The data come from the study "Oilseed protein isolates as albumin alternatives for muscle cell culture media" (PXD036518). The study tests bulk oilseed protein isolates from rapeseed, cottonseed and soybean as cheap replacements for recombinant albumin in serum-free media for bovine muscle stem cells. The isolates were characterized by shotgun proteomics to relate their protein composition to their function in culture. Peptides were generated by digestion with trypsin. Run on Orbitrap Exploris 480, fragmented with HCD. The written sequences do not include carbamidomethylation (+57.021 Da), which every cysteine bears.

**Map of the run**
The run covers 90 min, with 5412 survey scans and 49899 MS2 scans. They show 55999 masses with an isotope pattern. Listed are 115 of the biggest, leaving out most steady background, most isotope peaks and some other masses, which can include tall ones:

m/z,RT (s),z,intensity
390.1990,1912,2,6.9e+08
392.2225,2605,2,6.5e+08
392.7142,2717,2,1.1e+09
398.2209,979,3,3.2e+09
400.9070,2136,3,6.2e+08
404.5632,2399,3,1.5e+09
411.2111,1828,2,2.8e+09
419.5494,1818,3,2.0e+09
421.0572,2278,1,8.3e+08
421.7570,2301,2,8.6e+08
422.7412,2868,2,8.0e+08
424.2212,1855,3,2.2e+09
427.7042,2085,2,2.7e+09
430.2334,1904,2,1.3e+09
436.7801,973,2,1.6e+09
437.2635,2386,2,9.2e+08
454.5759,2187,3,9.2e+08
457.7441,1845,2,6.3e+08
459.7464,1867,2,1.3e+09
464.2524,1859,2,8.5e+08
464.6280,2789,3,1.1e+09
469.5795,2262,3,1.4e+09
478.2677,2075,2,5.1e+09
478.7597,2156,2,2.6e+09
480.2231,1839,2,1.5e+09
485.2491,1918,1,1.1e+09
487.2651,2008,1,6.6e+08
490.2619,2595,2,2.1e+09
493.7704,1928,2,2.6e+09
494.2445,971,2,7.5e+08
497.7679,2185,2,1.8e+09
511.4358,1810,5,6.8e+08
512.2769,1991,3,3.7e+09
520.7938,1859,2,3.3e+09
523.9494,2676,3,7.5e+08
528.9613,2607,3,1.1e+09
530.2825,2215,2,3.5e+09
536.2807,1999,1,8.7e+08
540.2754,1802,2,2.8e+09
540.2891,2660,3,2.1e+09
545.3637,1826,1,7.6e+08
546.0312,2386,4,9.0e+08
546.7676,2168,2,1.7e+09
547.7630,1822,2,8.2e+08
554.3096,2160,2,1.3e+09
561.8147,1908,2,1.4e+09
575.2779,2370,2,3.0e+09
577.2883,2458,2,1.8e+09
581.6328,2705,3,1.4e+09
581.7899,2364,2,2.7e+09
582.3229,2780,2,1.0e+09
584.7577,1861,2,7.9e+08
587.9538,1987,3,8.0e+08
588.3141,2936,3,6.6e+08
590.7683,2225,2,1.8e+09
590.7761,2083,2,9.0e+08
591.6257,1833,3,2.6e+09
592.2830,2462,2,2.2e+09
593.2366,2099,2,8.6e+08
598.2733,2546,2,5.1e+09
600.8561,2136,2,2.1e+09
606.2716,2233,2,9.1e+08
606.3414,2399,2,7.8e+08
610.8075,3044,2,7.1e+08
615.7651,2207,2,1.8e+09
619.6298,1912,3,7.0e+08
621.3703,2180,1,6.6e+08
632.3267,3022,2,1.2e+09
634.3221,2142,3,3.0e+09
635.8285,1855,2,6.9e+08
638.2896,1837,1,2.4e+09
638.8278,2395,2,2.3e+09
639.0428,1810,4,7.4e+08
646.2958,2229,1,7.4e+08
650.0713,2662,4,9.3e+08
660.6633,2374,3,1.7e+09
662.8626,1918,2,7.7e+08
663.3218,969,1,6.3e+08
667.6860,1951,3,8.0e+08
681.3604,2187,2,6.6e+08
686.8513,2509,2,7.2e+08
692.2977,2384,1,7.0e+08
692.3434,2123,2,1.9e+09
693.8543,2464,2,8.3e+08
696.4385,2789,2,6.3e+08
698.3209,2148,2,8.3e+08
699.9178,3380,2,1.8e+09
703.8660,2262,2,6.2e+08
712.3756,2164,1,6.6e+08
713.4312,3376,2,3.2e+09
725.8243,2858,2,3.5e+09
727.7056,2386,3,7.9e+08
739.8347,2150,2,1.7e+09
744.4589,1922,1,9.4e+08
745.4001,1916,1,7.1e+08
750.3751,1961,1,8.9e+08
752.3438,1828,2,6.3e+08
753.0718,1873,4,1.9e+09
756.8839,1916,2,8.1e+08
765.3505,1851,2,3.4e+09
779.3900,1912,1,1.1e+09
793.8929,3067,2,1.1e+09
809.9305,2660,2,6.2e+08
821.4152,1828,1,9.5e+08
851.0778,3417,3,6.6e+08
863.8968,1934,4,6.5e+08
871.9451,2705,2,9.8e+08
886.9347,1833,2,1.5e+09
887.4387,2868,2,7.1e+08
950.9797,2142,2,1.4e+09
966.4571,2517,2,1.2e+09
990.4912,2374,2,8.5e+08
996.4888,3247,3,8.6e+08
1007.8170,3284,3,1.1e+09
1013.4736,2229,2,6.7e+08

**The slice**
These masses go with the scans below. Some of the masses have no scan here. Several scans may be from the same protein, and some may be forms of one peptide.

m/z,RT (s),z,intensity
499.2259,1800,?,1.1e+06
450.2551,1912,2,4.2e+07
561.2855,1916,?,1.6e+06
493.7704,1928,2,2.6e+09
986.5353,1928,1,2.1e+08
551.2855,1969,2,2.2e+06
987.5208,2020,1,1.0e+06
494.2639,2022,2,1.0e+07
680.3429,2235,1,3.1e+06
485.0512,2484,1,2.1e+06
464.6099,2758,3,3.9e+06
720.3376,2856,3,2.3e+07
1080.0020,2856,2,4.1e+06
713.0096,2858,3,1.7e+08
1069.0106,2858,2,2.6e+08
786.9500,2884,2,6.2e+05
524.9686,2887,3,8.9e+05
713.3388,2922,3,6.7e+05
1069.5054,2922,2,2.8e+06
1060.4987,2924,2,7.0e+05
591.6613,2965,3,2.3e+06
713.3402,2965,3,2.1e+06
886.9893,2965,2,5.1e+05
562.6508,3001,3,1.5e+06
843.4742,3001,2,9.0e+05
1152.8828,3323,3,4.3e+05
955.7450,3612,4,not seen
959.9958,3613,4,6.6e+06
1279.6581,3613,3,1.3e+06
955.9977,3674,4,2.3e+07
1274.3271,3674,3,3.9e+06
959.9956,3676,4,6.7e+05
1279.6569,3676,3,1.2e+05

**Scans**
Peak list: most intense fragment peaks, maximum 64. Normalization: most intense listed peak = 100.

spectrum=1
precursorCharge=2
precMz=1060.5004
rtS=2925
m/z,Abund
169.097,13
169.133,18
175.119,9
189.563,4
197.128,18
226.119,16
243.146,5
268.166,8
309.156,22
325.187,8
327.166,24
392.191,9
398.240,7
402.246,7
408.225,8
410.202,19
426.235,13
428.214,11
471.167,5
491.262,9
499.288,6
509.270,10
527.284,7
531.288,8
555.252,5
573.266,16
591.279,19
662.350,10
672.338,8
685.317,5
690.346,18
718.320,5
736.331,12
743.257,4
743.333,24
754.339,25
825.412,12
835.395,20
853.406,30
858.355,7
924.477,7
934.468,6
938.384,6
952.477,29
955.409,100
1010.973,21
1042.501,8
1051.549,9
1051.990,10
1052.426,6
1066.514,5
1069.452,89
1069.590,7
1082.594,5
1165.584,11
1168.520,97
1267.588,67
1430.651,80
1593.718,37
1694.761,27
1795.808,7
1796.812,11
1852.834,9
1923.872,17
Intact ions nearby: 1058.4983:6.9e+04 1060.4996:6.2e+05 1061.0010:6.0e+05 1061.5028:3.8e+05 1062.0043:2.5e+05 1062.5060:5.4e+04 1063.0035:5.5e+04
Ions assigned: y1 at 175.119; y3 at 402.246; y4 at 531.288; y6 at 743.333; y7 at 858.355; y8 at 955.409; y9 at 1069.452; y10 at 1168.520; y11 at 1267.588; y12 at 1430.651; y13 at 1593.718; y14 at 1694.761; y15 at 1795.808; y16 at 1852.834; y17 at 1923.872; y18++ at 1010.973; b2 at 197.128; b3 at 268.166; b4 at 325.187; b5 at 426.235; b6 at 527.284; b7 at 690.346; b8 at 853.406; b9 at 952.477; b10 at 1051.549; b11 at 1165.584; y8-NH3 at 938.384; y9-NH3 at 1052.426; b5-H2O at 408.225; b6-H2O at 509.270; b7-H2O at 672.338; b8-H2O at 835.395; b9-H2O at 934.468; a2 at 169.133; a5 at 398.240; a6 at 499.288; a7 at 662.350; a8 at 825.412; a9 at 924.477; p-NH3++ at 1051.990; internal PA at 169.097; internal PAG at 226.119; internal PAGT at 327.166; internal PAGTT at 428.214; internal PAGTTY at 591.279; y15 iso1 at 1796.812
Proposed sequence: VPAGTTYYVVNPDN(-nh3)DENLR
How sure: favoured
Protein: Beta-conglycinin alpha' subunit (CG-1, P11827), if the peptide is right

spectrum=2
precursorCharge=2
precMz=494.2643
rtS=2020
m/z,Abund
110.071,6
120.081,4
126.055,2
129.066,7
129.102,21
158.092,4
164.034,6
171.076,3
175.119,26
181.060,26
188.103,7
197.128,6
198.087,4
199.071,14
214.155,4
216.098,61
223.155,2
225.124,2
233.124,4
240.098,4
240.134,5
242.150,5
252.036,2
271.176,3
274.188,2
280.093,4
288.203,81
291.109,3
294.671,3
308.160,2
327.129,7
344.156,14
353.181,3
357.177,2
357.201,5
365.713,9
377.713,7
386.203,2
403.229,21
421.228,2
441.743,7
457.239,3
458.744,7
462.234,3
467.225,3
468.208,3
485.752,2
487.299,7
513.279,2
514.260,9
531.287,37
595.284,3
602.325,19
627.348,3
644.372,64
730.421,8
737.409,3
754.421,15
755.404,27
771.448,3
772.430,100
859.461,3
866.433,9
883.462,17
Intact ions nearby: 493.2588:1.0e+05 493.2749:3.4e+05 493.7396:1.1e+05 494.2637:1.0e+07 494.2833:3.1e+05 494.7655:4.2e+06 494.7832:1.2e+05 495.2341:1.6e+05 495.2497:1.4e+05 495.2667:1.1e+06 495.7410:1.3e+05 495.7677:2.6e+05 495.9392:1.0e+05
Ions assigned: y1 at 175.119; y2 at 288.203; y3 at 403.229; y4 at 531.287; y5 at 644.372; y6 at 772.430; b2 at 216.098; b3 at 344.156; b4 at 457.239; y1-NH3 at 158.092; y2-NH3 at 271.176; y3-NH3 at 386.203; y4-H2O at 513.279; y4-NH3 at 514.260; y5-NH3 at 627.348; y6-NH3 at 755.404; y7-NH3 at 883.462; b2-H2O at 198.087; b2-NH3 at 199.071; b3-NH3 at 327.129; a2 at 188.103; p-NH3++ at 485.752; internal QL-CO at 214.155; internal QL at 242.150; internal LQN(deam) at 357.177
Proposed sequence: SQQLQN(deam)LR
How sure: secure
Protein: Beta-conglycinin alpha' subunit (CG-1, P11827)

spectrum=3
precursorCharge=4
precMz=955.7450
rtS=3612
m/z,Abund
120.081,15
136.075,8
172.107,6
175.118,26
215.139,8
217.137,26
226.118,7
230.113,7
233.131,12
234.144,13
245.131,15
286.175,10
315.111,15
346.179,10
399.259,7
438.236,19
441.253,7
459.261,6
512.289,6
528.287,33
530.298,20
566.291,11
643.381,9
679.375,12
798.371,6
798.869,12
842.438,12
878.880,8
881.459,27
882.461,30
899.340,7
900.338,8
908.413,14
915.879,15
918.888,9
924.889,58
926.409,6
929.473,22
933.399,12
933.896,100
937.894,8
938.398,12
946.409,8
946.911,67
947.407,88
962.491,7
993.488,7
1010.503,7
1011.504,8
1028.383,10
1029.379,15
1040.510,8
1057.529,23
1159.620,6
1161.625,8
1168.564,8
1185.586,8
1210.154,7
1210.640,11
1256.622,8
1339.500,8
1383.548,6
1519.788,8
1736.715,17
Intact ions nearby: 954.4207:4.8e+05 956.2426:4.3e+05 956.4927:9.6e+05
Ions assigned: no assignments
Proposed sequence: no reliable match

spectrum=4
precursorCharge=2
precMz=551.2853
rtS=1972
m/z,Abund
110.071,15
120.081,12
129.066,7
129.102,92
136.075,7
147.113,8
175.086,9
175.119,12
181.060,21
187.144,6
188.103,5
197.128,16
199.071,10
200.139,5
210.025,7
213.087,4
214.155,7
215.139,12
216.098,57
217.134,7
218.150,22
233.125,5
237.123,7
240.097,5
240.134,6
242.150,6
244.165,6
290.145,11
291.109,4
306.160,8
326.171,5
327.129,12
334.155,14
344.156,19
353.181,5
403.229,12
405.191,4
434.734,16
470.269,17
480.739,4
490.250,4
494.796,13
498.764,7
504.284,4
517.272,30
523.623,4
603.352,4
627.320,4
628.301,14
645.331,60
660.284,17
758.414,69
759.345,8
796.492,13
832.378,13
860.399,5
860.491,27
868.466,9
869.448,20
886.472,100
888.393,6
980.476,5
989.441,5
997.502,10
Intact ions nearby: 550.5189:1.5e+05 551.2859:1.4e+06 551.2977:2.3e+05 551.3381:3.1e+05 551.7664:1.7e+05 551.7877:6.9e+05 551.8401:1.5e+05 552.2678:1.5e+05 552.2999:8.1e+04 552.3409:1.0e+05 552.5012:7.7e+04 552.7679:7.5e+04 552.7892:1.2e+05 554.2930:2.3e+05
Compared with scan 2, the neutral mass is about 114.04 Da heavier. Recurring here: scan 2's b2 and b3. Moved by the same mass: that scan's y3 to 517.272 (y4 here), y4 to 645.331 (y5 here), y5 to 758.414 (y6 here), y6 to 886.472 (y7 here).
Ions assigned: y2 at 290.145; y3 at 403.229; y4 at 517.272; y5 at 645.331; y6 at 758.414; y7 at 886.472; b2 at 216.098; b3 at 344.156; y5-H2O at 627.320; y5-NH3 at 628.301; y7-H2O at 868.466; y7-NH3 at 869.448; y7-H2O++ at 434.734; y8-NH3 at 997.502; y8-H2O++ at 498.764; b2-NH3 at 199.071; b3-NH3 at 327.129; a2 at 188.103; internal QL-CO at 214.155; internal QL at 242.150
Proposed sequence: SQQLQNLRD
How sure: secure
Protein: Beta-conglycinin alpha' subunit (CG-1, P11827)

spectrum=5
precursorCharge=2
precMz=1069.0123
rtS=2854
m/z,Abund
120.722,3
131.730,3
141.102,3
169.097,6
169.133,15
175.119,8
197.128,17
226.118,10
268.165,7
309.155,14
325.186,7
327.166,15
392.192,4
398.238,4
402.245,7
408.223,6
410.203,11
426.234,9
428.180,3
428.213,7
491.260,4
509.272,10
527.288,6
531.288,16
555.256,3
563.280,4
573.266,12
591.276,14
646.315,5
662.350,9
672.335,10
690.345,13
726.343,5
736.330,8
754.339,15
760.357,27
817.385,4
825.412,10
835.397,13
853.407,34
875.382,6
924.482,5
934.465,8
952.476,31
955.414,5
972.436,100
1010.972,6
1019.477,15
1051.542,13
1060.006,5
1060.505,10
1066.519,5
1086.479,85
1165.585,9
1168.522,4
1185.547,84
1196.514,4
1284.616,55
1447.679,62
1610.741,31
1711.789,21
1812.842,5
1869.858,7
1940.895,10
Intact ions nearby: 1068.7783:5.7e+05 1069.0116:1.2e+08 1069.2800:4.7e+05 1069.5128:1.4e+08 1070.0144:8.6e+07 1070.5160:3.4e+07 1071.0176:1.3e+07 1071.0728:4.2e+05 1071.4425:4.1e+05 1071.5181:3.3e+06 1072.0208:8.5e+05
Ions assigned: y1 at 175.119; y3 at 402.245; y4 at 531.288; y5 at 646.315; y6 at 760.357; y7 at 875.382; y8 at 972.436; y9 at 1086.479; y10 at 1185.547; y11 at 1284.616; y12 at 1447.679; y13 at 1610.741; y14 at 1711.789; y15 at 1812.842; y16 at 1869.858; y17 at 1940.895; y18++ at 1019.477; b2 at 197.128; b3 at 268.165; b4 at 325.186; b5 at 426.234; b7 at 690.345; b8 at 853.407; b9 at 952.476; b10 at 1051.542; b11 at 1165.585; y8-NH3 at 955.414; y10-NH3 at 1168.522; y18-NH3++ at 1010.972; b5-H2O at 408.223; b6-H2O at 509.272; b7-H2O at 672.335; b8-H2O at 835.397; b9-H2O at 934.465; a2 at 169.133; a5 at 398.238; a7 at 662.350; a8 at 825.412; a9 at 924.482; p-H2O++ at 1060.006; p-NH3++ at 1060.505; internal PA-CO at 141.102; internal PA at 169.097; internal PAG at 226.118; internal PAGT at 327.166; internal TYY at 428.180; internal PAGTT at 428.213; internal PAGTTY at 591.276
Proposed sequence: VPAGTTYYVVNPDNDENLR
How sure: secure
Protein: Beta-conglycinin alpha' subunit (CG-1, P11827)

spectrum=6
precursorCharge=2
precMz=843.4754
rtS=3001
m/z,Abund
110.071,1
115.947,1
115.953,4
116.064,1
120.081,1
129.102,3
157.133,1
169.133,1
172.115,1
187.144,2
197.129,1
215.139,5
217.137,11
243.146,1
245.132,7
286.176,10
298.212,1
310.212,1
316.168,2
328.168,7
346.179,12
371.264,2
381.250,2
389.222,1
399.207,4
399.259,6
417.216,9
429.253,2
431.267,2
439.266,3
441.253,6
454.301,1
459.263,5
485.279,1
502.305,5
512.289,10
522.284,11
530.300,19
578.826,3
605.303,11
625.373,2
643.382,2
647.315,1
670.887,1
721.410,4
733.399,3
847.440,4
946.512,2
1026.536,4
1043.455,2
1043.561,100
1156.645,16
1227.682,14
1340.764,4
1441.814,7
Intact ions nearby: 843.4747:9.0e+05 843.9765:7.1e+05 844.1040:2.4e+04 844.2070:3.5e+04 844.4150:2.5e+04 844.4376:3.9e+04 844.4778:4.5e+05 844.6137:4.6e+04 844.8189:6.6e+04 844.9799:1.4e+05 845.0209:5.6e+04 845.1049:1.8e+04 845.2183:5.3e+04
Ions assigned: y5 at 605.303; y6 at 733.399; y7 at 847.440; y8 at 946.512; y9 at 1043.561; y9++ at 522.284; y10 at 1156.645; y10++ at 578.826; y11 at 1227.682; y12 at 1340.764; y12++ at 670.887; y13 at 1441.814; y13++ at 721.410; b2 at 245.132; b3 at 346.179; b4 at 459.263; b5 at 530.300; b6 at 643.382; y9-NH3 at 1026.536; b3-H2O at 328.168; b4-H2O at 441.253; b5-H2O at 512.289; b6-H2O at 625.373; a2 at 217.137; a4 at 431.267; a5 at 502.305; internal PV-CO at 169.133; internal IT-CO at 187.144; internal PV at 197.129; internal IT at 215.139; internal NK at 243.146; internal TLA at 286.176; internal LAI at 298.212; internal IPV at 310.212; internal AIPV at 381.250; internal ITLA at 399.259; internal PVNK at 439.266; immonium F at 120.081
Proposed sequence: MITLAIPVNKPGRFE
How sure: secure
Protein: Beta-conglycinin alpha' subunit (CG-1, P11827)

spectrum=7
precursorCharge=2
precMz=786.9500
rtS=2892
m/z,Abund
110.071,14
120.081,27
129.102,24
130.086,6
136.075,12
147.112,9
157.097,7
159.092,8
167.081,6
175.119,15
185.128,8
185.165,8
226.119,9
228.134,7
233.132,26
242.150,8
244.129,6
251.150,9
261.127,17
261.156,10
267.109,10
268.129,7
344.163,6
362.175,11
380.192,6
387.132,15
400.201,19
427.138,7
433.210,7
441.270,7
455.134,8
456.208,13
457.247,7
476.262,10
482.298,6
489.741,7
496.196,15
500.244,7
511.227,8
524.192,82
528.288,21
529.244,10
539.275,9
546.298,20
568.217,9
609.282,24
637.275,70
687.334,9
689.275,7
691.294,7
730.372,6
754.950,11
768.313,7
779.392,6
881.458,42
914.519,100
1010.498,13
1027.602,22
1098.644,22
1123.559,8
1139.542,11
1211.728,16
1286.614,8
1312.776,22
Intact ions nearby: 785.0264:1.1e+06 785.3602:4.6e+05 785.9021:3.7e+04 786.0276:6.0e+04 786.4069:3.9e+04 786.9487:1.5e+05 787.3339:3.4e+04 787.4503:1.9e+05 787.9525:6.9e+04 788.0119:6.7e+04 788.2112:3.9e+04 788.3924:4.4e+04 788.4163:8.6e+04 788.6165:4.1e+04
Ions assigned: y4 at 476.262; y8 at 914.519; y9 at 1027.602; y10 at 1098.644; y11 at 1211.728; y12 at 1312.776; b2 at 261.127; b3 at 362.175; b5 at 546.298; b3-H2O at 344.163; b4-H2O at 457.247; b5-CH4SO at 482.298; b5-H2O at 528.288; a2 at 233.132; p-CH4SO++ at 754.950; immonium F at 120.081
Proposed sequence: M(ox)ITLAIPVNKPGRF
How sure: probable
Protein: Beta-conglycinin alpha' subunit (CG-1, P11827)

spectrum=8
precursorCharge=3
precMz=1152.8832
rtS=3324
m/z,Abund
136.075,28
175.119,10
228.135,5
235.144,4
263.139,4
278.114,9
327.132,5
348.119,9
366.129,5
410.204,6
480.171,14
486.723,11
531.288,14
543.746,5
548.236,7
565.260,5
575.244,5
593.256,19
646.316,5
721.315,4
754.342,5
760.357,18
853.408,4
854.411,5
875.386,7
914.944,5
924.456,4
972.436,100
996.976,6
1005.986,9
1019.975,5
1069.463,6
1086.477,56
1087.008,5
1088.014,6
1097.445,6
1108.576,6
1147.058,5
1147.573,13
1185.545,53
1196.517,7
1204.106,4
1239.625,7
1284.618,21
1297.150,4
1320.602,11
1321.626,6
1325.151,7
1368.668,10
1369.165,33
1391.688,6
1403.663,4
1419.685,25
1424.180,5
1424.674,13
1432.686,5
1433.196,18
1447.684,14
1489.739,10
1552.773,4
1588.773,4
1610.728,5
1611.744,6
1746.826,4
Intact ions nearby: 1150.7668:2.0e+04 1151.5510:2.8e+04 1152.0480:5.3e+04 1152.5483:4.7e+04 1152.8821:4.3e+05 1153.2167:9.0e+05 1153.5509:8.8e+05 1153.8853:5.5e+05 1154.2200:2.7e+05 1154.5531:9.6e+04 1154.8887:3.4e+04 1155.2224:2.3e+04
Against scan 5, the neutral mass is about 1319.62 Da heavier. The peaks in common include scan 5's y6, y7, y8, y9, y10, y11, y12 and y13.
Ions assigned: y1 at 175.119; y4 at 531.288; y5 at 646.316; y6 at 760.357; y7 at 875.386; y8 at 972.436; y8++ at 486.723; y9 at 1086.477; y9++ at 543.746; y10 at 1185.545; y11 at 1284.618; y12 at 1447.684; y13 at 1610.728; y20++ at 1147.058; y24++ at 1325.151; y25++ at 1368.668; y26++ at 1432.686; b3 at 366.129; b4 at 480.171; b5 at 593.256; b6 at 721.315; b12 at 1320.602; b13 at 1419.685; b20++ at 1087.008; y9-NH3 at 1069.463; y26-NH3++ at 1424.180; b3-H2O at 348.119; b5-H2O at 575.244; b18-H2O++ at 914.944; b19-NH3++ at 996.976; a5 at 565.260; a13 at 1391.688; internal NL at 228.135; internal YV-CO at 235.144; internal YV at 263.139; internal YN at 278.114; internal YY at 327.132; immonium Y at 136.075; y26-NH3++ iso1 at 1424.674; y13 iso1 at 1611.744
Proposed sequence: DSYNLQSGDALRVPAGTTYYVVNPDNDENLR
How sure: secure
Protein: Beta-conglycinin alpha' subunit (CG-1, P11827)

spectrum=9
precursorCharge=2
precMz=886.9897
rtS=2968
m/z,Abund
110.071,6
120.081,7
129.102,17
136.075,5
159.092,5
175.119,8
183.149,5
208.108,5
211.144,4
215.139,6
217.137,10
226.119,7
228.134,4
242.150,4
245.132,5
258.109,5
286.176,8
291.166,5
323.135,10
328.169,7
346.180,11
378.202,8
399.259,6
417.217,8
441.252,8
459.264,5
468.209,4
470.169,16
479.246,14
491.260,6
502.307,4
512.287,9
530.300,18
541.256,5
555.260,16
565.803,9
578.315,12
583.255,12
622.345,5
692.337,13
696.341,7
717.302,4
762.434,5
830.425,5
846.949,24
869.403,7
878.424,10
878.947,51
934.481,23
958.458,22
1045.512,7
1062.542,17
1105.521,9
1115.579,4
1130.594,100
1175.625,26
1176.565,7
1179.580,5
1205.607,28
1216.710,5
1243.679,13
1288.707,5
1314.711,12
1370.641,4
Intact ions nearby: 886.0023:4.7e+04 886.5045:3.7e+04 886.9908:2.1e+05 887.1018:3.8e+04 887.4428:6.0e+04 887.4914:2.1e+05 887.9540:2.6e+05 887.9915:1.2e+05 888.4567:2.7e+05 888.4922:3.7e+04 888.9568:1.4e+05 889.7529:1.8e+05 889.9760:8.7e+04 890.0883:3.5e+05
Against scan 6, the neutral mass is about 87.03 Da heavier. The peaks in common include scan 6's b2, b3, b4 and b5. Moved by the same mass, divided by the ion's charge: that scan's y5 to 692.337 (y6 here), y7 to 934.481 (y8 here), y9 to 1130.594 (y10 here), y9++ to 565.803 (y10++ here), y10 to 1243.679 (y11 here).
Ions assigned: y6 at 692.337; y8 at 934.481; y10 at 1130.594; y10++ at 565.803; y11 at 1243.679; y11++ at 622.345; y12 at 1314.711; b2 at 245.132; b3 at 346.180; b4 at 459.264; b5 at 530.300; b3-H2O at 328.169; b4-H2O at 441.252; b5-H2O at 512.287; a2 at 217.137; a5 at 502.307; internal TLA at 286.176; internal ITLA at 399.259; immonium F at 120.081
Proposed sequence: MITLAIPVNKPGRFES
How sure: probable
Protein: Beta-conglycinin alpha' subunit (CG-1, P11827)

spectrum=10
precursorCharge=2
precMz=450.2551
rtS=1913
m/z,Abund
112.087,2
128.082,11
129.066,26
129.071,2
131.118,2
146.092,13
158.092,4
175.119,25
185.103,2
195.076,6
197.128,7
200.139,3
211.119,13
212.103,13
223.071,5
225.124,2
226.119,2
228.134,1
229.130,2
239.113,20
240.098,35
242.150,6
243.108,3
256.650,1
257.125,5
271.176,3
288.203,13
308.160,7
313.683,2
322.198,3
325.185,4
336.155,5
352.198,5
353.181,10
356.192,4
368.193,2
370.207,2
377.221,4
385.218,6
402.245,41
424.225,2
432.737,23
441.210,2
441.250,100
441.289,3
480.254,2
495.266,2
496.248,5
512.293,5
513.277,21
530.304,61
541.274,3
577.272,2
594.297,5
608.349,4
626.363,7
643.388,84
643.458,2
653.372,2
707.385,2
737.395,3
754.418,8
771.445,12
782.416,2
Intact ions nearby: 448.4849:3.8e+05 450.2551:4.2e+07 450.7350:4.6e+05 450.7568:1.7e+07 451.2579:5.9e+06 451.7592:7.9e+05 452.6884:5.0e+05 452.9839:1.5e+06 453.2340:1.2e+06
Ions assigned: y1 at 175.119; y2 at 288.203; y3 at 402.245; y4 at 530.304; y5 at 643.388; y5++ at 322.198; y6 at 771.445; b2 at 257.125; b3 at 370.207; y1-NH3 at 158.092; y2-NH3 at 271.176; y3-NH3 at 385.218; y4-H2O at 512.293; y4-NH3 at 513.277; y5-NH3 at 626.363; y5-NH3++ at 313.683; y6-NH3 at 754.418; b2-H2O at 239.113; b2-NH3 at 240.098; b3-H2O at 352.198; b3-NH3 at 353.181; b4-H2O at 480.254; b5-H2O at 594.297; b6-H2O at 707.385; a2 at 229.130; p-H2O++ at 441.250; internal NL-CO at 200.139; internal NL at 228.134; internal QL at 242.150; internal QN at 243.108; internal LQN at 356.192; immonium R-NH3 at 112.087
Proposed sequence: QQLQNLR
How sure: secure
Protein: Beta-conglycinin alpha' subunit (CG-1, P11827)

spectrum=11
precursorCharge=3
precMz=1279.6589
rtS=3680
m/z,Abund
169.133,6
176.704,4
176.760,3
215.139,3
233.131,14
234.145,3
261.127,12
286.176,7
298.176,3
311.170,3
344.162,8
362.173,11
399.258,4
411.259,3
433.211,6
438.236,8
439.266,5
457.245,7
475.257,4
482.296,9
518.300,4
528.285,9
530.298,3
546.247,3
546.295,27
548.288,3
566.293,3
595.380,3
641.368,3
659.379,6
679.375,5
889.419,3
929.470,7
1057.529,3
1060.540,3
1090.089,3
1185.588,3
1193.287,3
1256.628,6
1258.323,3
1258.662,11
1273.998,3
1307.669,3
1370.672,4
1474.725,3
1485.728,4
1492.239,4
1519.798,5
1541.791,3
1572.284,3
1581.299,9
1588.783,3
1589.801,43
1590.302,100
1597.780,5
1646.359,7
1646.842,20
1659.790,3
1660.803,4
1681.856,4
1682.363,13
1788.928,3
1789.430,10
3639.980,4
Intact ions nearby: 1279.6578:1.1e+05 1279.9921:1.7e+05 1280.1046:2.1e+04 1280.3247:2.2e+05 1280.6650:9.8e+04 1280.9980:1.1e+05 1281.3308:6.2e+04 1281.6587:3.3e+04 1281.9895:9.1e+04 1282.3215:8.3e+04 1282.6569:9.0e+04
Compared with scan 7, the neutral mass is about 2264.07 Da heavier. Shared peaks include scan 7's b2, b3 and b5.
Ions assigned: y2 at 234.145; y4 at 438.236; y5 at 566.293; y6 at 679.375; y8 at 929.470; y9 at 1057.529; y10 at 1185.588; y11 at 1256.628; y13 at 1485.728; y15 at 1659.790; y24++ at 1370.672; y28++ at 1589.801; y30++ at 1681.856; y32++ at 1788.928; b2 at 261.127; b3 at 362.173; b4 at 475.257; b5 at 546.295; b6 at 659.379; y28-NH3++ at 1581.299; b3-CH4SO at 298.176; b3-H2O at 344.162; b4-CH4SO at 411.259; b4-H2O at 457.245; b5-CH4SO at 482.296; b5-H2O at 528.285; b6-CH4SO at 595.380; b6-H2O at 641.368; a2 at 233.131; a5 at 518.300; p-CH4SO+++ at 1258.323; internal IT at 215.139; internal TLA at 286.176; internal PVN at 311.170; internal ITLA at 399.258; internal PVNK at 439.266; y28++ iso1 at 1590.302; y15 iso1 at 1660.803; y30++ iso1 at 1682.363; y32++ iso1 at 1789.430
Proposed sequence: M(ox)ITLAIPVNKPGRFESFFLSSTQAQQSYLQGFSK
How sure: probable
Protein: Beta-conglycinin alpha' subunit (CG-1, P11827)

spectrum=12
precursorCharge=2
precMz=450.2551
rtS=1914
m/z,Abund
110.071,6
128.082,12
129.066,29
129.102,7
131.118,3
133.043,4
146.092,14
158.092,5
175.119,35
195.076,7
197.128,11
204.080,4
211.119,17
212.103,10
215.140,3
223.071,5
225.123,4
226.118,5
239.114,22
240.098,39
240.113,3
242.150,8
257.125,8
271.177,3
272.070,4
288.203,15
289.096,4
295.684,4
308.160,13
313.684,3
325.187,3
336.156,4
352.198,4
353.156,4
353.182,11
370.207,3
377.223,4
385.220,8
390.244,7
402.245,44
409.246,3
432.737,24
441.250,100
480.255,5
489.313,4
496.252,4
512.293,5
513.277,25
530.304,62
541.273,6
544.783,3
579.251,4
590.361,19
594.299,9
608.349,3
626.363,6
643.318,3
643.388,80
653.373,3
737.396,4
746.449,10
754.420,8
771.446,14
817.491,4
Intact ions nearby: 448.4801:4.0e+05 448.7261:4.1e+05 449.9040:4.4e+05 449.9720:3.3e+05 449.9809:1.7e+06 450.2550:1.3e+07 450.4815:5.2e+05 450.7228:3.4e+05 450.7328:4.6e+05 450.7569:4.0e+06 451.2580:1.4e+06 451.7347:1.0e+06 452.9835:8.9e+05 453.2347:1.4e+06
The same precursor as scan 10 and at about the same time. Shared peaks include that scan's b2, b3, y1, y2, y3, y4, y5 and y6.
Ions assigned: y1 at 175.119; y2 at 288.203; y3 at 402.245; y4 at 530.304; y5 at 643.388; y6 at 771.446; b2 at 257.125; b3 at 370.207; y1-NH3 at 158.092; y2-NH3 at 271.177; y3-NH3 at 385.220; y4-H2O at 512.293; y4-NH3 at 513.277; y5-NH3 at 626.363; y5-NH3++ at 313.684; y6-NH3 at 754.420; b2-H2O at 239.114; b2-NH3 at 240.098; b3-H2O at 352.198; b3-NH3 at 353.182; b4-H2O at 480.255; b5-H2O at 594.299; p-H2O++ at 441.250; internal QL at 242.150
Proposed sequence: QQLQNLR
How sure: secure
Protein: Beta-conglycinin alpha' subunit (CG-1, P11827)

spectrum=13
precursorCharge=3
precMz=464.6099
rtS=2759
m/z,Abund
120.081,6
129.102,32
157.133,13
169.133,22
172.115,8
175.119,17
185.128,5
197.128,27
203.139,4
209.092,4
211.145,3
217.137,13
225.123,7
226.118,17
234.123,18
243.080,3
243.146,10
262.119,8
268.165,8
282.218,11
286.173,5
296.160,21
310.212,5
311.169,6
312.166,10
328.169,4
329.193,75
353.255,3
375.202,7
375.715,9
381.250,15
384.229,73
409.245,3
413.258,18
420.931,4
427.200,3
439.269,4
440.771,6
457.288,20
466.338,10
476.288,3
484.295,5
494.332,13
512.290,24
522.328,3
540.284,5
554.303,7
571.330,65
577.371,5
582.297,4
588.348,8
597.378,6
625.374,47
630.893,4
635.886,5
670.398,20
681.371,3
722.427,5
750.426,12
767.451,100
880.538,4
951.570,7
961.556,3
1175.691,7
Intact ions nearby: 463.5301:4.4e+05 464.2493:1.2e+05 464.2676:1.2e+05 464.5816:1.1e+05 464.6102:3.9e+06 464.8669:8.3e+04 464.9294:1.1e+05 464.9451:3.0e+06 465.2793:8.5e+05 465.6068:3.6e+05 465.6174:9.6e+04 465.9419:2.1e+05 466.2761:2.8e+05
Ions assigned: y1 at 175.119; y3 at 329.193; y4 at 457.288; y5 at 571.330; y6 at 670.398; y7 at 767.451; y7++ at 384.229; y8 at 880.538; y8++ at 440.771; y9 at 951.570; y9++ at 476.288; y12++ at 630.893; y12+++ at 420.931; b3 at 328.169; b5 at 512.290; b6 at 625.374; b7 at 722.427; y3-NH3 at 312.166; y5-NH3 at 554.303; y7-NH3 at 750.426; y7-NH3++ at 375.715; a2 at 217.137; a5 at 484.295; a6 at 597.378; internal LA-CO at 157.133; internal IT(-h2o)-CO at 169.133; internal LA at 185.128; internal IT(-h2o) at 197.128; internal IP at 211.145; internal NK at 243.146; internal T(-h2o)LA at 268.165; internal IT(-h2o)L at 310.212; internal PVN at 311.169; internal IT(-h2o)LA at 381.250; internal PVNK at 439.269
Proposed sequence: MIT(-h2o)LAIPVNKPGR
How sure: probable
Protein: Beta-conglycinin alpha' subunit (CG-1, P11827)

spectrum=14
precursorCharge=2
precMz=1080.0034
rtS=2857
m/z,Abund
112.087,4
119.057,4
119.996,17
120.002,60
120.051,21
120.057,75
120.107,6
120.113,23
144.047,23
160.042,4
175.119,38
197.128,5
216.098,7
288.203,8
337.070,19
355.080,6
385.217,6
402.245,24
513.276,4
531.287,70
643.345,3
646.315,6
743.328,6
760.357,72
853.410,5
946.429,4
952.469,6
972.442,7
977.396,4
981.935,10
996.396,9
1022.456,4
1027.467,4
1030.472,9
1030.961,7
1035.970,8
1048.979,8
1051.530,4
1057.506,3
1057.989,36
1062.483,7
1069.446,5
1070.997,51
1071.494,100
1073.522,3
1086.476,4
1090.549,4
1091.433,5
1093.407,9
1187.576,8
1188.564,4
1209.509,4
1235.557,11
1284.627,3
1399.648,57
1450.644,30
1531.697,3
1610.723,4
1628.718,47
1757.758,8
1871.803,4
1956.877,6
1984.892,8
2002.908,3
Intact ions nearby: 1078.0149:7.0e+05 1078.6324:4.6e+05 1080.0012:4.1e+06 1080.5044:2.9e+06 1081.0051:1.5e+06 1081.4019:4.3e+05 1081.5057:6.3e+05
Ions assigned: no assignments
Proposed sequence: no reliable match

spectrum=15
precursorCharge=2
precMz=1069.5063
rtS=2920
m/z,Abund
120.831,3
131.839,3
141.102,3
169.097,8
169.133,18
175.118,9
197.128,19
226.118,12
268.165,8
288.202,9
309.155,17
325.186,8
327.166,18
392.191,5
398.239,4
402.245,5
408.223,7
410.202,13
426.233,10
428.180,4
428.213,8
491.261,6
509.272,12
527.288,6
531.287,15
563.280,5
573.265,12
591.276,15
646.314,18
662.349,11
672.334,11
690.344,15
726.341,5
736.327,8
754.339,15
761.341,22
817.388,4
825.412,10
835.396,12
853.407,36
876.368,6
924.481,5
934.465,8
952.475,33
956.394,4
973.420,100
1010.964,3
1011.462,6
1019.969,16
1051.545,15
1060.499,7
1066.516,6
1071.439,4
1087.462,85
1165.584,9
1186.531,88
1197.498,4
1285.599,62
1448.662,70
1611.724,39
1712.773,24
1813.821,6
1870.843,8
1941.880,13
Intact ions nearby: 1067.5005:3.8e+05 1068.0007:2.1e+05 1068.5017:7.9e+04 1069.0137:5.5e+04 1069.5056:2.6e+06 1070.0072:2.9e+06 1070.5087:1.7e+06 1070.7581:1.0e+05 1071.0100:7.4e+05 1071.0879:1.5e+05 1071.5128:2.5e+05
Relative to scan 5, this peptide measures about 0.99 Da heavier. Recurring here: that scan's b8, b9, b10, b11, y1, y3, y4 and y5. Shifted by that mass: that scan's y6 to 761.341, y7 to 876.368, y8 to 973.420, y9 to 1087.462, y10 to 1186.531.
Ions assigned: y1 at 175.118; y2 at 288.202; y3 at 402.245; y4 at 531.287; y5 at 646.314; y6 at 761.341; y7 at 876.368; y8 at 973.420; y9 at 1087.462; y10 at 1186.531; y11 at 1285.599; y12 at 1448.662; y13 at 1611.724; y14 at 1712.773; y15 at 1813.821; y16 at 1870.843; y17 at 1941.880; y18++ at 1019.969; b2 at 197.128; b3 at 268.165; b4 at 325.186; b5 at 426.233; b7 at 690.344; b8 at 853.407; b9 at 952.475; b10 at 1051.545; b11 at 1165.584; y8-NH3 at 956.394; y18-H2O++ at 1010.964; y18-NH3++ at 1011.462; b5-H2O at 408.223; b6-H2O at 509.272; b7-H2O at 672.334; b8-H2O at 835.396; b9-H2O at 934.465; a2 at 169.133; a5 at 398.239; a7 at 662.349; a8 at 825.412; a9 at 924.481; p-H2O++ at 1060.499; internal PA-CO at 141.102; internal PA at 169.097; internal PAG at 226.118; internal PAGT at 327.166; internal TYY at 428.180; internal PAGTT at 428.213; internal PAGTTY at 591.276
Proposed sequence: VPAGTTYYVVNPDN(deam)DENLR
How sure: secure
Protein: Beta-conglycinin alpha' subunit (CG-1, P11827)

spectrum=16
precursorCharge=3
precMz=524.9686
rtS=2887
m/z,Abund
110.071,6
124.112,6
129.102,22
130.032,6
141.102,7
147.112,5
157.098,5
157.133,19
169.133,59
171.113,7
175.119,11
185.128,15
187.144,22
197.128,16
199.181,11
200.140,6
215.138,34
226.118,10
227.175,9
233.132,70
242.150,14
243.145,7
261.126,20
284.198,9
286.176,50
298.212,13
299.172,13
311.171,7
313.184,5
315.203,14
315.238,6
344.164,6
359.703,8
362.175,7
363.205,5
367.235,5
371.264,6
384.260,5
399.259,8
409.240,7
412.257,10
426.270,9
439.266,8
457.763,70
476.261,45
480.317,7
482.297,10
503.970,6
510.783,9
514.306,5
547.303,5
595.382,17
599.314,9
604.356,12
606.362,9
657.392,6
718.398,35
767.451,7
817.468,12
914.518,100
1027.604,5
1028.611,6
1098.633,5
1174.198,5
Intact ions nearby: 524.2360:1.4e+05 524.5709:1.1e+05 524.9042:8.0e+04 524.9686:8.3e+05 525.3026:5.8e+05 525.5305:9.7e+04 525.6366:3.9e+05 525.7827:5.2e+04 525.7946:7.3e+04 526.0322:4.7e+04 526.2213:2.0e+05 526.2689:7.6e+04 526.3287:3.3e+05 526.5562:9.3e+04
The same neutral mass as scan 7, at another charge and at about the same time. Recurring here: scan 7's b2, b3, y4, y8, y9 and y10.
Ions assigned: y4 at 476.261; y5 at 604.356; y6 at 718.398; y6++ at 359.703; y7 at 817.468; y7++ at 409.240; y8 at 914.518; y8++ at 457.763; y9 at 1027.604; y9++ at 514.306; y10 at 1098.633; y11++ at 606.362; b2 at 261.126; b3 at 362.175; b2-CH4SO at 197.128; b3-H2O at 344.164; b5-CH4SO at 482.297; b6-CH4SO at 595.382; a2 at 233.132; internal LA-CO at 157.133; internal LA at 185.128; internal IT-CO at 187.144; internal IT at 215.138; internal NK at 243.145; internal TLA at 286.176; internal LAI at 298.212; internal PVN at 311.171; internal ITLA at 399.259; internal PVNK at 439.266; y9 iso1 at 1028.611
Proposed sequence: M(ox)ITLAIPVNKPGRF
How sure: secure
Protein: Beta-conglycinin alpha' subunit (CG-1, P11827)

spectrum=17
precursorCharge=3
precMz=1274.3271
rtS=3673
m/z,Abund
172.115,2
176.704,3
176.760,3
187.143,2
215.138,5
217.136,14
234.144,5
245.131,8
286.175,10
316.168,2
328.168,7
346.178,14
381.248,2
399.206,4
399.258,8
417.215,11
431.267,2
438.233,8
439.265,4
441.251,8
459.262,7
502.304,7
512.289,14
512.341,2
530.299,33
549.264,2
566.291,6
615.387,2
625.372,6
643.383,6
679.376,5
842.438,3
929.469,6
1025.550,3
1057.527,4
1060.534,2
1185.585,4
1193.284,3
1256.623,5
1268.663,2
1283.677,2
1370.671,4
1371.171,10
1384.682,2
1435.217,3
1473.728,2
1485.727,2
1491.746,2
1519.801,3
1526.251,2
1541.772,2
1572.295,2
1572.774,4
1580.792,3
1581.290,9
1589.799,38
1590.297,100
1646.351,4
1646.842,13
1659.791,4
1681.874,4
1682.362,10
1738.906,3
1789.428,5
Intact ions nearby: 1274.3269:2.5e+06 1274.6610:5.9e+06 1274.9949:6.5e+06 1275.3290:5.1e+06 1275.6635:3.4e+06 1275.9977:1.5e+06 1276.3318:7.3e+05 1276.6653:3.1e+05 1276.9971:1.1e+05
Compared with scan 11, this peptide measures about 16.00 Da lighter. The peaks in common include that scan's y8, y9, y10, y11, y13, y15, y24++ and y28++. Shifted by that mass: that scan's b2 to 245.131, b3 to 346.178, b4 to 459.262, b5 to 530.299, b6 to 643.383.
Ions assigned: y2 at 234.144; y4 at 438.233; y5 at 566.291; y6 at 679.376; y7 at 842.438; y8 at 929.469; y9 at 1057.527; y10 at 1185.585; y11 at 1256.623; y12 at 1384.682; y13 at 1485.727; y14 at 1572.774; y15 at 1659.791; y24++ at 1370.671; y26++ at 1491.746; y28++ at 1589.799; y29++ at 1646.351; b2 at 245.131; b3 at 346.178; b4 at 459.262; b5 at 530.299; b6 at 643.383; y5-NH3 at 549.264; y28-H2O++ at 1580.792; y28-NH3++ at 1581.290; b3-H2O at 328.168; b4-H2O at 441.251; b5-H2O at 512.289; b6-H2O at 625.372; a2 at 217.136; a4 at 431.267; a5 at 502.304; a6 at 615.387; internal IT-CO at 187.143; internal IT at 215.138; internal TLA at 286.175; internal AIPV at 381.248; internal ITLA at 399.258; internal PVNK at 439.265; y24++ iso1 at 1371.171; y28++ iso1 at 1590.297; y29++ iso1 at 1646.842
Proposed sequence: MITLAIPVNKPGRFESFFLSSTQAQQSYLQGFSK
How sure: secure
Protein: Beta-conglycinin alpha' subunit (CG-1, P11827)

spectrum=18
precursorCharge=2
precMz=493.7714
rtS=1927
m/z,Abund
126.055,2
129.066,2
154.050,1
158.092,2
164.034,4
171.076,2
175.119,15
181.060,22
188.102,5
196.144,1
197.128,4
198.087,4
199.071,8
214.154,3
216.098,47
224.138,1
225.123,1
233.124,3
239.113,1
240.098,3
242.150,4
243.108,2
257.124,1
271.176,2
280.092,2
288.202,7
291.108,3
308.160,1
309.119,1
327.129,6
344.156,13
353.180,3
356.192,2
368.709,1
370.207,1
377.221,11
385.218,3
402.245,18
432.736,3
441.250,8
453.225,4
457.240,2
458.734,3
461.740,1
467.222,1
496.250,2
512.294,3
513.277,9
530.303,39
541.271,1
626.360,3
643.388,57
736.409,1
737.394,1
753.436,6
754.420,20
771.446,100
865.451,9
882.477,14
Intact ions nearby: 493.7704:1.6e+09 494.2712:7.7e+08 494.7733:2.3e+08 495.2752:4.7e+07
Compared with scan 2, this peptide measures about 0.99 Da lighter. Recurring here: scan 2's b2, b3, b4, y1 and y2. Shifted by that mass: scan 2's y3 to 402.245, y4 to 530.303, y5 to 643.388, y6 to 771.446.
Ions assigned: y1 at 175.119; y2 at 288.202; y3 at 402.245; y4 at 530.303; y5 at 643.388; y6 at 771.446; b2 at 216.098; b3 at 344.156; b4 at 457.240; y1-NH3 at 158.092; y2-NH3 at 271.176; y3-NH3 at 385.218; y4-H2O at 512.294; y4-NH3 at 513.277; y5-NH3 at 626.360; y6-NH3 at 754.420; y7-NH3 at 882.477; b2-H2O at 198.087; b2-NH3 at 199.071; b3-NH3 at 327.129; a2 at 188.102; internal QL-CO at 214.154; internal QL at 242.150; internal QN at 243.108; internal QQ at 257.124; internal LQN at 356.192; internal QQL at 370.207
Proposed sequence: SQQLQNLR
How sure: secure
Protein: Beta-conglycinin alpha' subunit (CG-1, P11827)

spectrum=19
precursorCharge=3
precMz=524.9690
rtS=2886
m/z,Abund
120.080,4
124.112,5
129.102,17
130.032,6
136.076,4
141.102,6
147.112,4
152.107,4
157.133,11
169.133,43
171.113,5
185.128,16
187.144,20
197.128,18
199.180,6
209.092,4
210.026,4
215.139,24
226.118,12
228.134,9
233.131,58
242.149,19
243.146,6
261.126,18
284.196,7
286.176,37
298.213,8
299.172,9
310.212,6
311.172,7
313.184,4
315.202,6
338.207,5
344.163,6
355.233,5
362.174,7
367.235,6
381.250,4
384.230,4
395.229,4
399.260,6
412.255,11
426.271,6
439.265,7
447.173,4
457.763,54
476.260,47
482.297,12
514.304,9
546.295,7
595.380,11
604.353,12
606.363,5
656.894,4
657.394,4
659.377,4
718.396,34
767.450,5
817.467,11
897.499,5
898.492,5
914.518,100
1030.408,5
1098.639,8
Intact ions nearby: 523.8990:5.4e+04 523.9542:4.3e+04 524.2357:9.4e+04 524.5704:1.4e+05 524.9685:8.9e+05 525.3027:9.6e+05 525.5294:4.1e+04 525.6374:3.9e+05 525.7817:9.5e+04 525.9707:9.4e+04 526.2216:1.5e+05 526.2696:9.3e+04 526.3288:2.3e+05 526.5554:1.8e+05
The same neutral mass as scan 7, in a different charge state and at about the same time. Shared peaks include scan 7's b2, b3, b5, y4, y8 and y10.
Ions assigned: y4 at 476.260; y5 at 604.353; y6 at 718.396; y7 at 817.467; y8 at 914.518; y8++ at 457.763; y9++ at 514.304; y10 at 1098.639; y11++ at 606.363; y12++ at 656.894; b2 at 261.126; b3 at 362.174; b5 at 546.295; b6 at 659.377; y8-NH3 at 897.499; b2-CH4SO at 197.128; b3-H2O at 344.163; b5-CH4SO at 482.297; b6-CH4SO at 595.380; a2 at 233.131; internal LA-CO at 157.133; internal LA at 185.128; internal IT-CO at 187.144; internal IT at 215.139; internal NK at 243.146; internal TLA at 286.176; internal LAI at 298.213; internal IPV at 310.212; internal PVN at 311.172; internal AIPV at 381.250; internal ITLA at 399.260; internal PVNK at 439.265; immonium F at 120.080; y12++ iso1 at 657.394
Proposed sequence: M(ox)ITLAIPVNKPGRF
How sure: secure
Protein: Beta-conglycinin alpha' subunit (CG-1, P11827)

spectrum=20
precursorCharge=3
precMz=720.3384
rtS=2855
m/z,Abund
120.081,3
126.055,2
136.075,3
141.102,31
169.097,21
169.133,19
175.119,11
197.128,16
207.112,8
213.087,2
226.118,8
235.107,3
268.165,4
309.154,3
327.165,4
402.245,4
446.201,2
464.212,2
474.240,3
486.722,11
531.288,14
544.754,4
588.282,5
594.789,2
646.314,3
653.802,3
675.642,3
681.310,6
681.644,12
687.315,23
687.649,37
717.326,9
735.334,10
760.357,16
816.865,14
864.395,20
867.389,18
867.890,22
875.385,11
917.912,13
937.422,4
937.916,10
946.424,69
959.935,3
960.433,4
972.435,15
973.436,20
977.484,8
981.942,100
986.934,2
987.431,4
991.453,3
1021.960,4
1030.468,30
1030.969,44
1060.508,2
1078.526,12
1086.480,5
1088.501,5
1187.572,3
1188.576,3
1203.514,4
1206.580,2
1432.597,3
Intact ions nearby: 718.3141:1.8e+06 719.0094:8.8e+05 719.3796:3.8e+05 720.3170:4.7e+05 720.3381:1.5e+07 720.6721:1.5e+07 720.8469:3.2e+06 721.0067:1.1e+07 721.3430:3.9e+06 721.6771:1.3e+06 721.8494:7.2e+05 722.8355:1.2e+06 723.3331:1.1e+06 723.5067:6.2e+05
Ions assigned: no assignments
Proposed sequence: not identified

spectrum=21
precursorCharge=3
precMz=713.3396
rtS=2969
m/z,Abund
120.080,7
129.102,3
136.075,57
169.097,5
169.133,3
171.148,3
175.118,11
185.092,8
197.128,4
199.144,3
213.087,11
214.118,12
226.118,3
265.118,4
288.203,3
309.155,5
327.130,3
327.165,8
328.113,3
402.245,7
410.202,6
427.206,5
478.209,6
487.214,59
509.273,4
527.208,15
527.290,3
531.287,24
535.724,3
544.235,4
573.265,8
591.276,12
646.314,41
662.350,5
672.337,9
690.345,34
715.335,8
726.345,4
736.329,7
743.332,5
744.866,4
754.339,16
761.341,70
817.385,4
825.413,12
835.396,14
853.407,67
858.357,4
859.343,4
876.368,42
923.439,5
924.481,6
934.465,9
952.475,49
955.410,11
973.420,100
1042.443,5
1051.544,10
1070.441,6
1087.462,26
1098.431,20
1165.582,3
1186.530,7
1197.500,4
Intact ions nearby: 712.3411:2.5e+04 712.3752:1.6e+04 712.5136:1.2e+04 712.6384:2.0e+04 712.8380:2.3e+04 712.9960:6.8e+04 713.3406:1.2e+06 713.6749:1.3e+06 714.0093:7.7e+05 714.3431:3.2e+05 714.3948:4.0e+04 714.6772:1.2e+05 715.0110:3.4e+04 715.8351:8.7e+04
Same neutral mass as scan 15, at another charge. The peaks in common include scan 15's y3, y4, y5, y6, y7, y8, y9 and y10.
Ions assigned: y1 at 175.118; y2 at 288.203; y3 at 402.245; y4 at 531.287; y5 at 646.314; y6 at 761.341; y7 at 876.368; y8 at 973.420; y8++ at 487.214; y9 at 1087.462; y9++ at 544.235; y10 at 1186.530; b2 at 197.128; b7 at 690.345; b8 at 853.407; b9 at 952.475; b10 at 1051.544; b11 at 1165.582; y6-H2O at 743.332; y7-H2O at 858.357; y7-NH3 at 859.343; y8-H2O at 955.410; y8-H2O++ at 478.209; y9-NH3 at 1070.441; y9-NH3++ at 535.724; b6-H2O at 509.273; b7-H2O at 672.337; b8-H2O at 835.396; b9-H2O at 934.465; a2 at 169.133; a7 at 662.350; a8 at 825.413; a9 at 924.481; internal PA at 169.097; internal VV-CO at 171.148; internal PD-CO at 185.092; internal VV at 199.144; internal PD at 213.087; internal VN at 214.118; internal PAG at 226.118; internal TY at 265.118; internal NPD at 327.130; internal PAGT at 327.165; internal PDN(deam) at 328.113; internal PAGTTY at 591.276; immonium Y at 136.075
Proposed sequence: VPAGTTYYVVNPDN(deam)DENLR
How sure: secure
Protein: Beta-conglycinin alpha' subunit (CG-1, P11827)

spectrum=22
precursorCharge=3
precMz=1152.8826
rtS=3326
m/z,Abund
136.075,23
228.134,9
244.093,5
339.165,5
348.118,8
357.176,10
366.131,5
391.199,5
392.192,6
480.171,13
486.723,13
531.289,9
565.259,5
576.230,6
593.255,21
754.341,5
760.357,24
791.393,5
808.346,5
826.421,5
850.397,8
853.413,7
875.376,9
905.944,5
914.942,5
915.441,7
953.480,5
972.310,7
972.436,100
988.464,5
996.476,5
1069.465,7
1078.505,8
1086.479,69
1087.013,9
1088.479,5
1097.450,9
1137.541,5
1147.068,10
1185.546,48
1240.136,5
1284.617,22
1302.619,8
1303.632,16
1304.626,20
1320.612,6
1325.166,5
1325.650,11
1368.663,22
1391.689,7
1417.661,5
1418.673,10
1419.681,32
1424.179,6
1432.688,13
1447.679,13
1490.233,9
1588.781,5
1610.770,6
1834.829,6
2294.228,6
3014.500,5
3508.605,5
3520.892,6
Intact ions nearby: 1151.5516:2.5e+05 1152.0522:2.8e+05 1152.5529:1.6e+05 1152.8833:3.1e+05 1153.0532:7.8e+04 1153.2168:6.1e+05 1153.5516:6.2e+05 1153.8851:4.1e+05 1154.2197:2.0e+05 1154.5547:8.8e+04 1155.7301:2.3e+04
The same precursor as scan 8 and at about the same time. The peaks in common include that scan's y8++, y9, y10, y11, y12, y20++, y25++ and y26++.
Ions assigned: y4 at 531.289; y6 at 760.357; y7 at 875.376; y8 at 972.436; y8++ at 486.723; y9 at 1086.479; y10 at 1185.546; y11 at 1284.617; y12 at 1447.679; y20++ at 1147.068; y25++ at 1368.663; y26++ at 1432.688; b3 at 366.131; b4 at 480.171; b5 at 593.255; b7 at 808.346; b12 at 1320.612; b13 at 1419.681; b20++ at 1087.013; y26-NH3++ at 1424.179; b3-H2O at 348.118; b5-NH3 at 576.230; b18-H2O++ at 914.942; b18-NH3++ at 915.441; b19-H2O++ at 996.476; b20-NH3++ at 1078.505; a5 at 565.259; a13 at 1391.689; internal NL at 228.134; internal EN at 244.093; internal ENL-H2O at 339.165; internal ENL at 357.176; internal YNL at 391.199; immonium Y at 136.075
Proposed sequence: DSYNLQSGDALRVPAGTTYYVVNPDNDENLR
How sure: secure
Protein: Beta-conglycinin alpha' subunit (CG-1, P11827)

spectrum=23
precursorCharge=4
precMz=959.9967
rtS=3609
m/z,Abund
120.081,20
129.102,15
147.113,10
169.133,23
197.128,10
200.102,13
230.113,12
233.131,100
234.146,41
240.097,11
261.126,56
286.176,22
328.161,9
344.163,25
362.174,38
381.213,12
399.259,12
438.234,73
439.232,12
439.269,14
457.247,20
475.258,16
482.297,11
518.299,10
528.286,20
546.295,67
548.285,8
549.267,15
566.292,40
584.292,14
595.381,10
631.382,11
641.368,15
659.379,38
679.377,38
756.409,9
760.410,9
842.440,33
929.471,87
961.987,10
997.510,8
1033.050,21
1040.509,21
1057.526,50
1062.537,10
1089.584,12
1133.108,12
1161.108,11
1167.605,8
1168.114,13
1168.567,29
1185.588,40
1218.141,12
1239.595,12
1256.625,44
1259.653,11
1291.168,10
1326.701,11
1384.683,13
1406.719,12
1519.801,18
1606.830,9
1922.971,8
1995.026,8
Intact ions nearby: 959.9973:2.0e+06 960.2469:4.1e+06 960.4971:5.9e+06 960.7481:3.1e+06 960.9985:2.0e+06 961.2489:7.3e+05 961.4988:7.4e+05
The same neutral mass as scan 11, at another charge. Shared peaks include that scan's y2, y4, y5, y6, y8, y9, y10 and y11.
Ions assigned: y1 at 147.113; y2 at 234.146; y3 at 381.213; y4 at 438.234; y5 at 566.292; y6 at 679.377; y7 at 842.440; y8 at 929.471; y9 at 1057.526; y10 at 1185.588; y11 at 1256.625; y12 at 1384.683; b2 at 261.126; b3 at 362.174; b4 at 475.258; b5 at 546.295; b6 at 659.379; b18++ at 1033.050; b19++ at 1089.584; b20++ at 1133.108; b23++ at 1291.168; b24++ at 1326.701; y1-H2O at 129.102; y5-H2O at 548.285; y5-NH3 at 549.267; y9-NH3 at 1040.509; y10-NH3 at 1168.567; y10-H2O++ at 584.292; y11-NH3 at 1239.595; b2-CH4SO at 197.128; b3-H2O at 344.163; b4-H2O at 457.247; b5-CH4SO at 482.297; b5-H2O at 528.286; b6-CH4SO at 595.381; b6-H2O at 641.368; b21-NH3++ at 1168.114; b22-H2O++ at 1218.141; a2 at 233.131; a5 at 518.299; a6 at 631.382; internal QA at 200.102; internal TQ at 230.113; internal TLA at 286.176; internal QAQ at 328.161; internal ITLA at 399.259; immonium F at 120.081
Proposed sequence: M(ox)ITLAIPVNKPGRFESFFLSSTQAQQSYLQGFSK
How sure: secure
Protein: Beta-conglycinin alpha' subunit (CG-1, P11827)

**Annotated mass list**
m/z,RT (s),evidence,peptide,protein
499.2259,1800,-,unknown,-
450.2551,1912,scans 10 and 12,QQLQNLR,CG-1
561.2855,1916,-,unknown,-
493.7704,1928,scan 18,SQQLQNLR,CG-1
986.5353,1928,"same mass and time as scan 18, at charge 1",SQQLQNLR,CG-1
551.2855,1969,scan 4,SQQLQNLRD,CG-1
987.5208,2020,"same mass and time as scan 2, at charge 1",SQQLQN(deam)LR,CG-1
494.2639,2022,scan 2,SQQLQN(deam)LR,CG-1
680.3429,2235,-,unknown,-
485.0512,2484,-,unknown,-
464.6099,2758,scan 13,MIT(-h2o)LAIPVNKPGR,CG-1
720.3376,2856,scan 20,unknown,-
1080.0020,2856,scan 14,unknown,-
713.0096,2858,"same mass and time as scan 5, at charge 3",VPAGTTYYVVNPDNDENLR,CG-1
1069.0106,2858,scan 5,VPAGTTYYVVNPDNDENLR,CG-1
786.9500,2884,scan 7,M(ox)ITLAIPVNKPGRF,CG-1
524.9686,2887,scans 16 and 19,M(ox)ITLAIPVNKPGRF,CG-1
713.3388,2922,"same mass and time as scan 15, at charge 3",VPAGTTYYVVNPDN(deam)DENLR,CG-1
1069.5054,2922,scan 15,VPAGTTYYVVNPDN(deam)DENLR,CG-1
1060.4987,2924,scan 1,VPAGTTYYVVNPDN(-nh3)DENLR (uncertain),"CG-1, if the peptide is right"
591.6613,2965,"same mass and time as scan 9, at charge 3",MITLAIPVNKPGRFES,CG-1
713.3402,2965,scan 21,VPAGTTYYVVNPDN(deam)DENLR,CG-1
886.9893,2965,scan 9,MITLAIPVNKPGRFES,CG-1
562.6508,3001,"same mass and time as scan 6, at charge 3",MITLAIPVNKPGRFE,CG-1
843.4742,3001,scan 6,MITLAIPVNKPGRFE,CG-1
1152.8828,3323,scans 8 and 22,DSYNLQSGDALRVPAGTTYYVVNPDNDENLR,CG-1
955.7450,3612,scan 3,unknown,-
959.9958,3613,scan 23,M(ox)ITLAIPVNKPGRFESFFLSSTQAQQSYLQGFSK,CG-1
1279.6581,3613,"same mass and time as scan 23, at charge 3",M(ox)ITLAIPVNKPGRFESFFLSSTQAQQSYLQGFSK,CG-1
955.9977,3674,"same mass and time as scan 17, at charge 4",MITLAIPVNKPGRFESFFLSSTQAQQSYLQGFSK,CG-1
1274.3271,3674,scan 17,MITLAIPVNKPGRFESFFLSSTQAQQSYLQGFSK,CG-1
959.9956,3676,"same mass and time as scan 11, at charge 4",M(ox)ITLAIPVNKPGRFESFFLSSTQAQQSYLQGFSK,CG-1
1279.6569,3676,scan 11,M(ox)ITLAIPVNKPGRFESFFLSSTQAQQSYLQGFSK,CG-1

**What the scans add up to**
- Scans 2, 4, 5, 6, 7, 8, 9, 10, 11, 12, 13, 15, 16, 17, 18, 19, 21, 22 and 23: 10 peptides of Beta-conglycinin alpha' subunit (CG-1, P11827). These scans cover residues 240-248 and 291-355 of its 621 residues. Scan 1 may belong here too.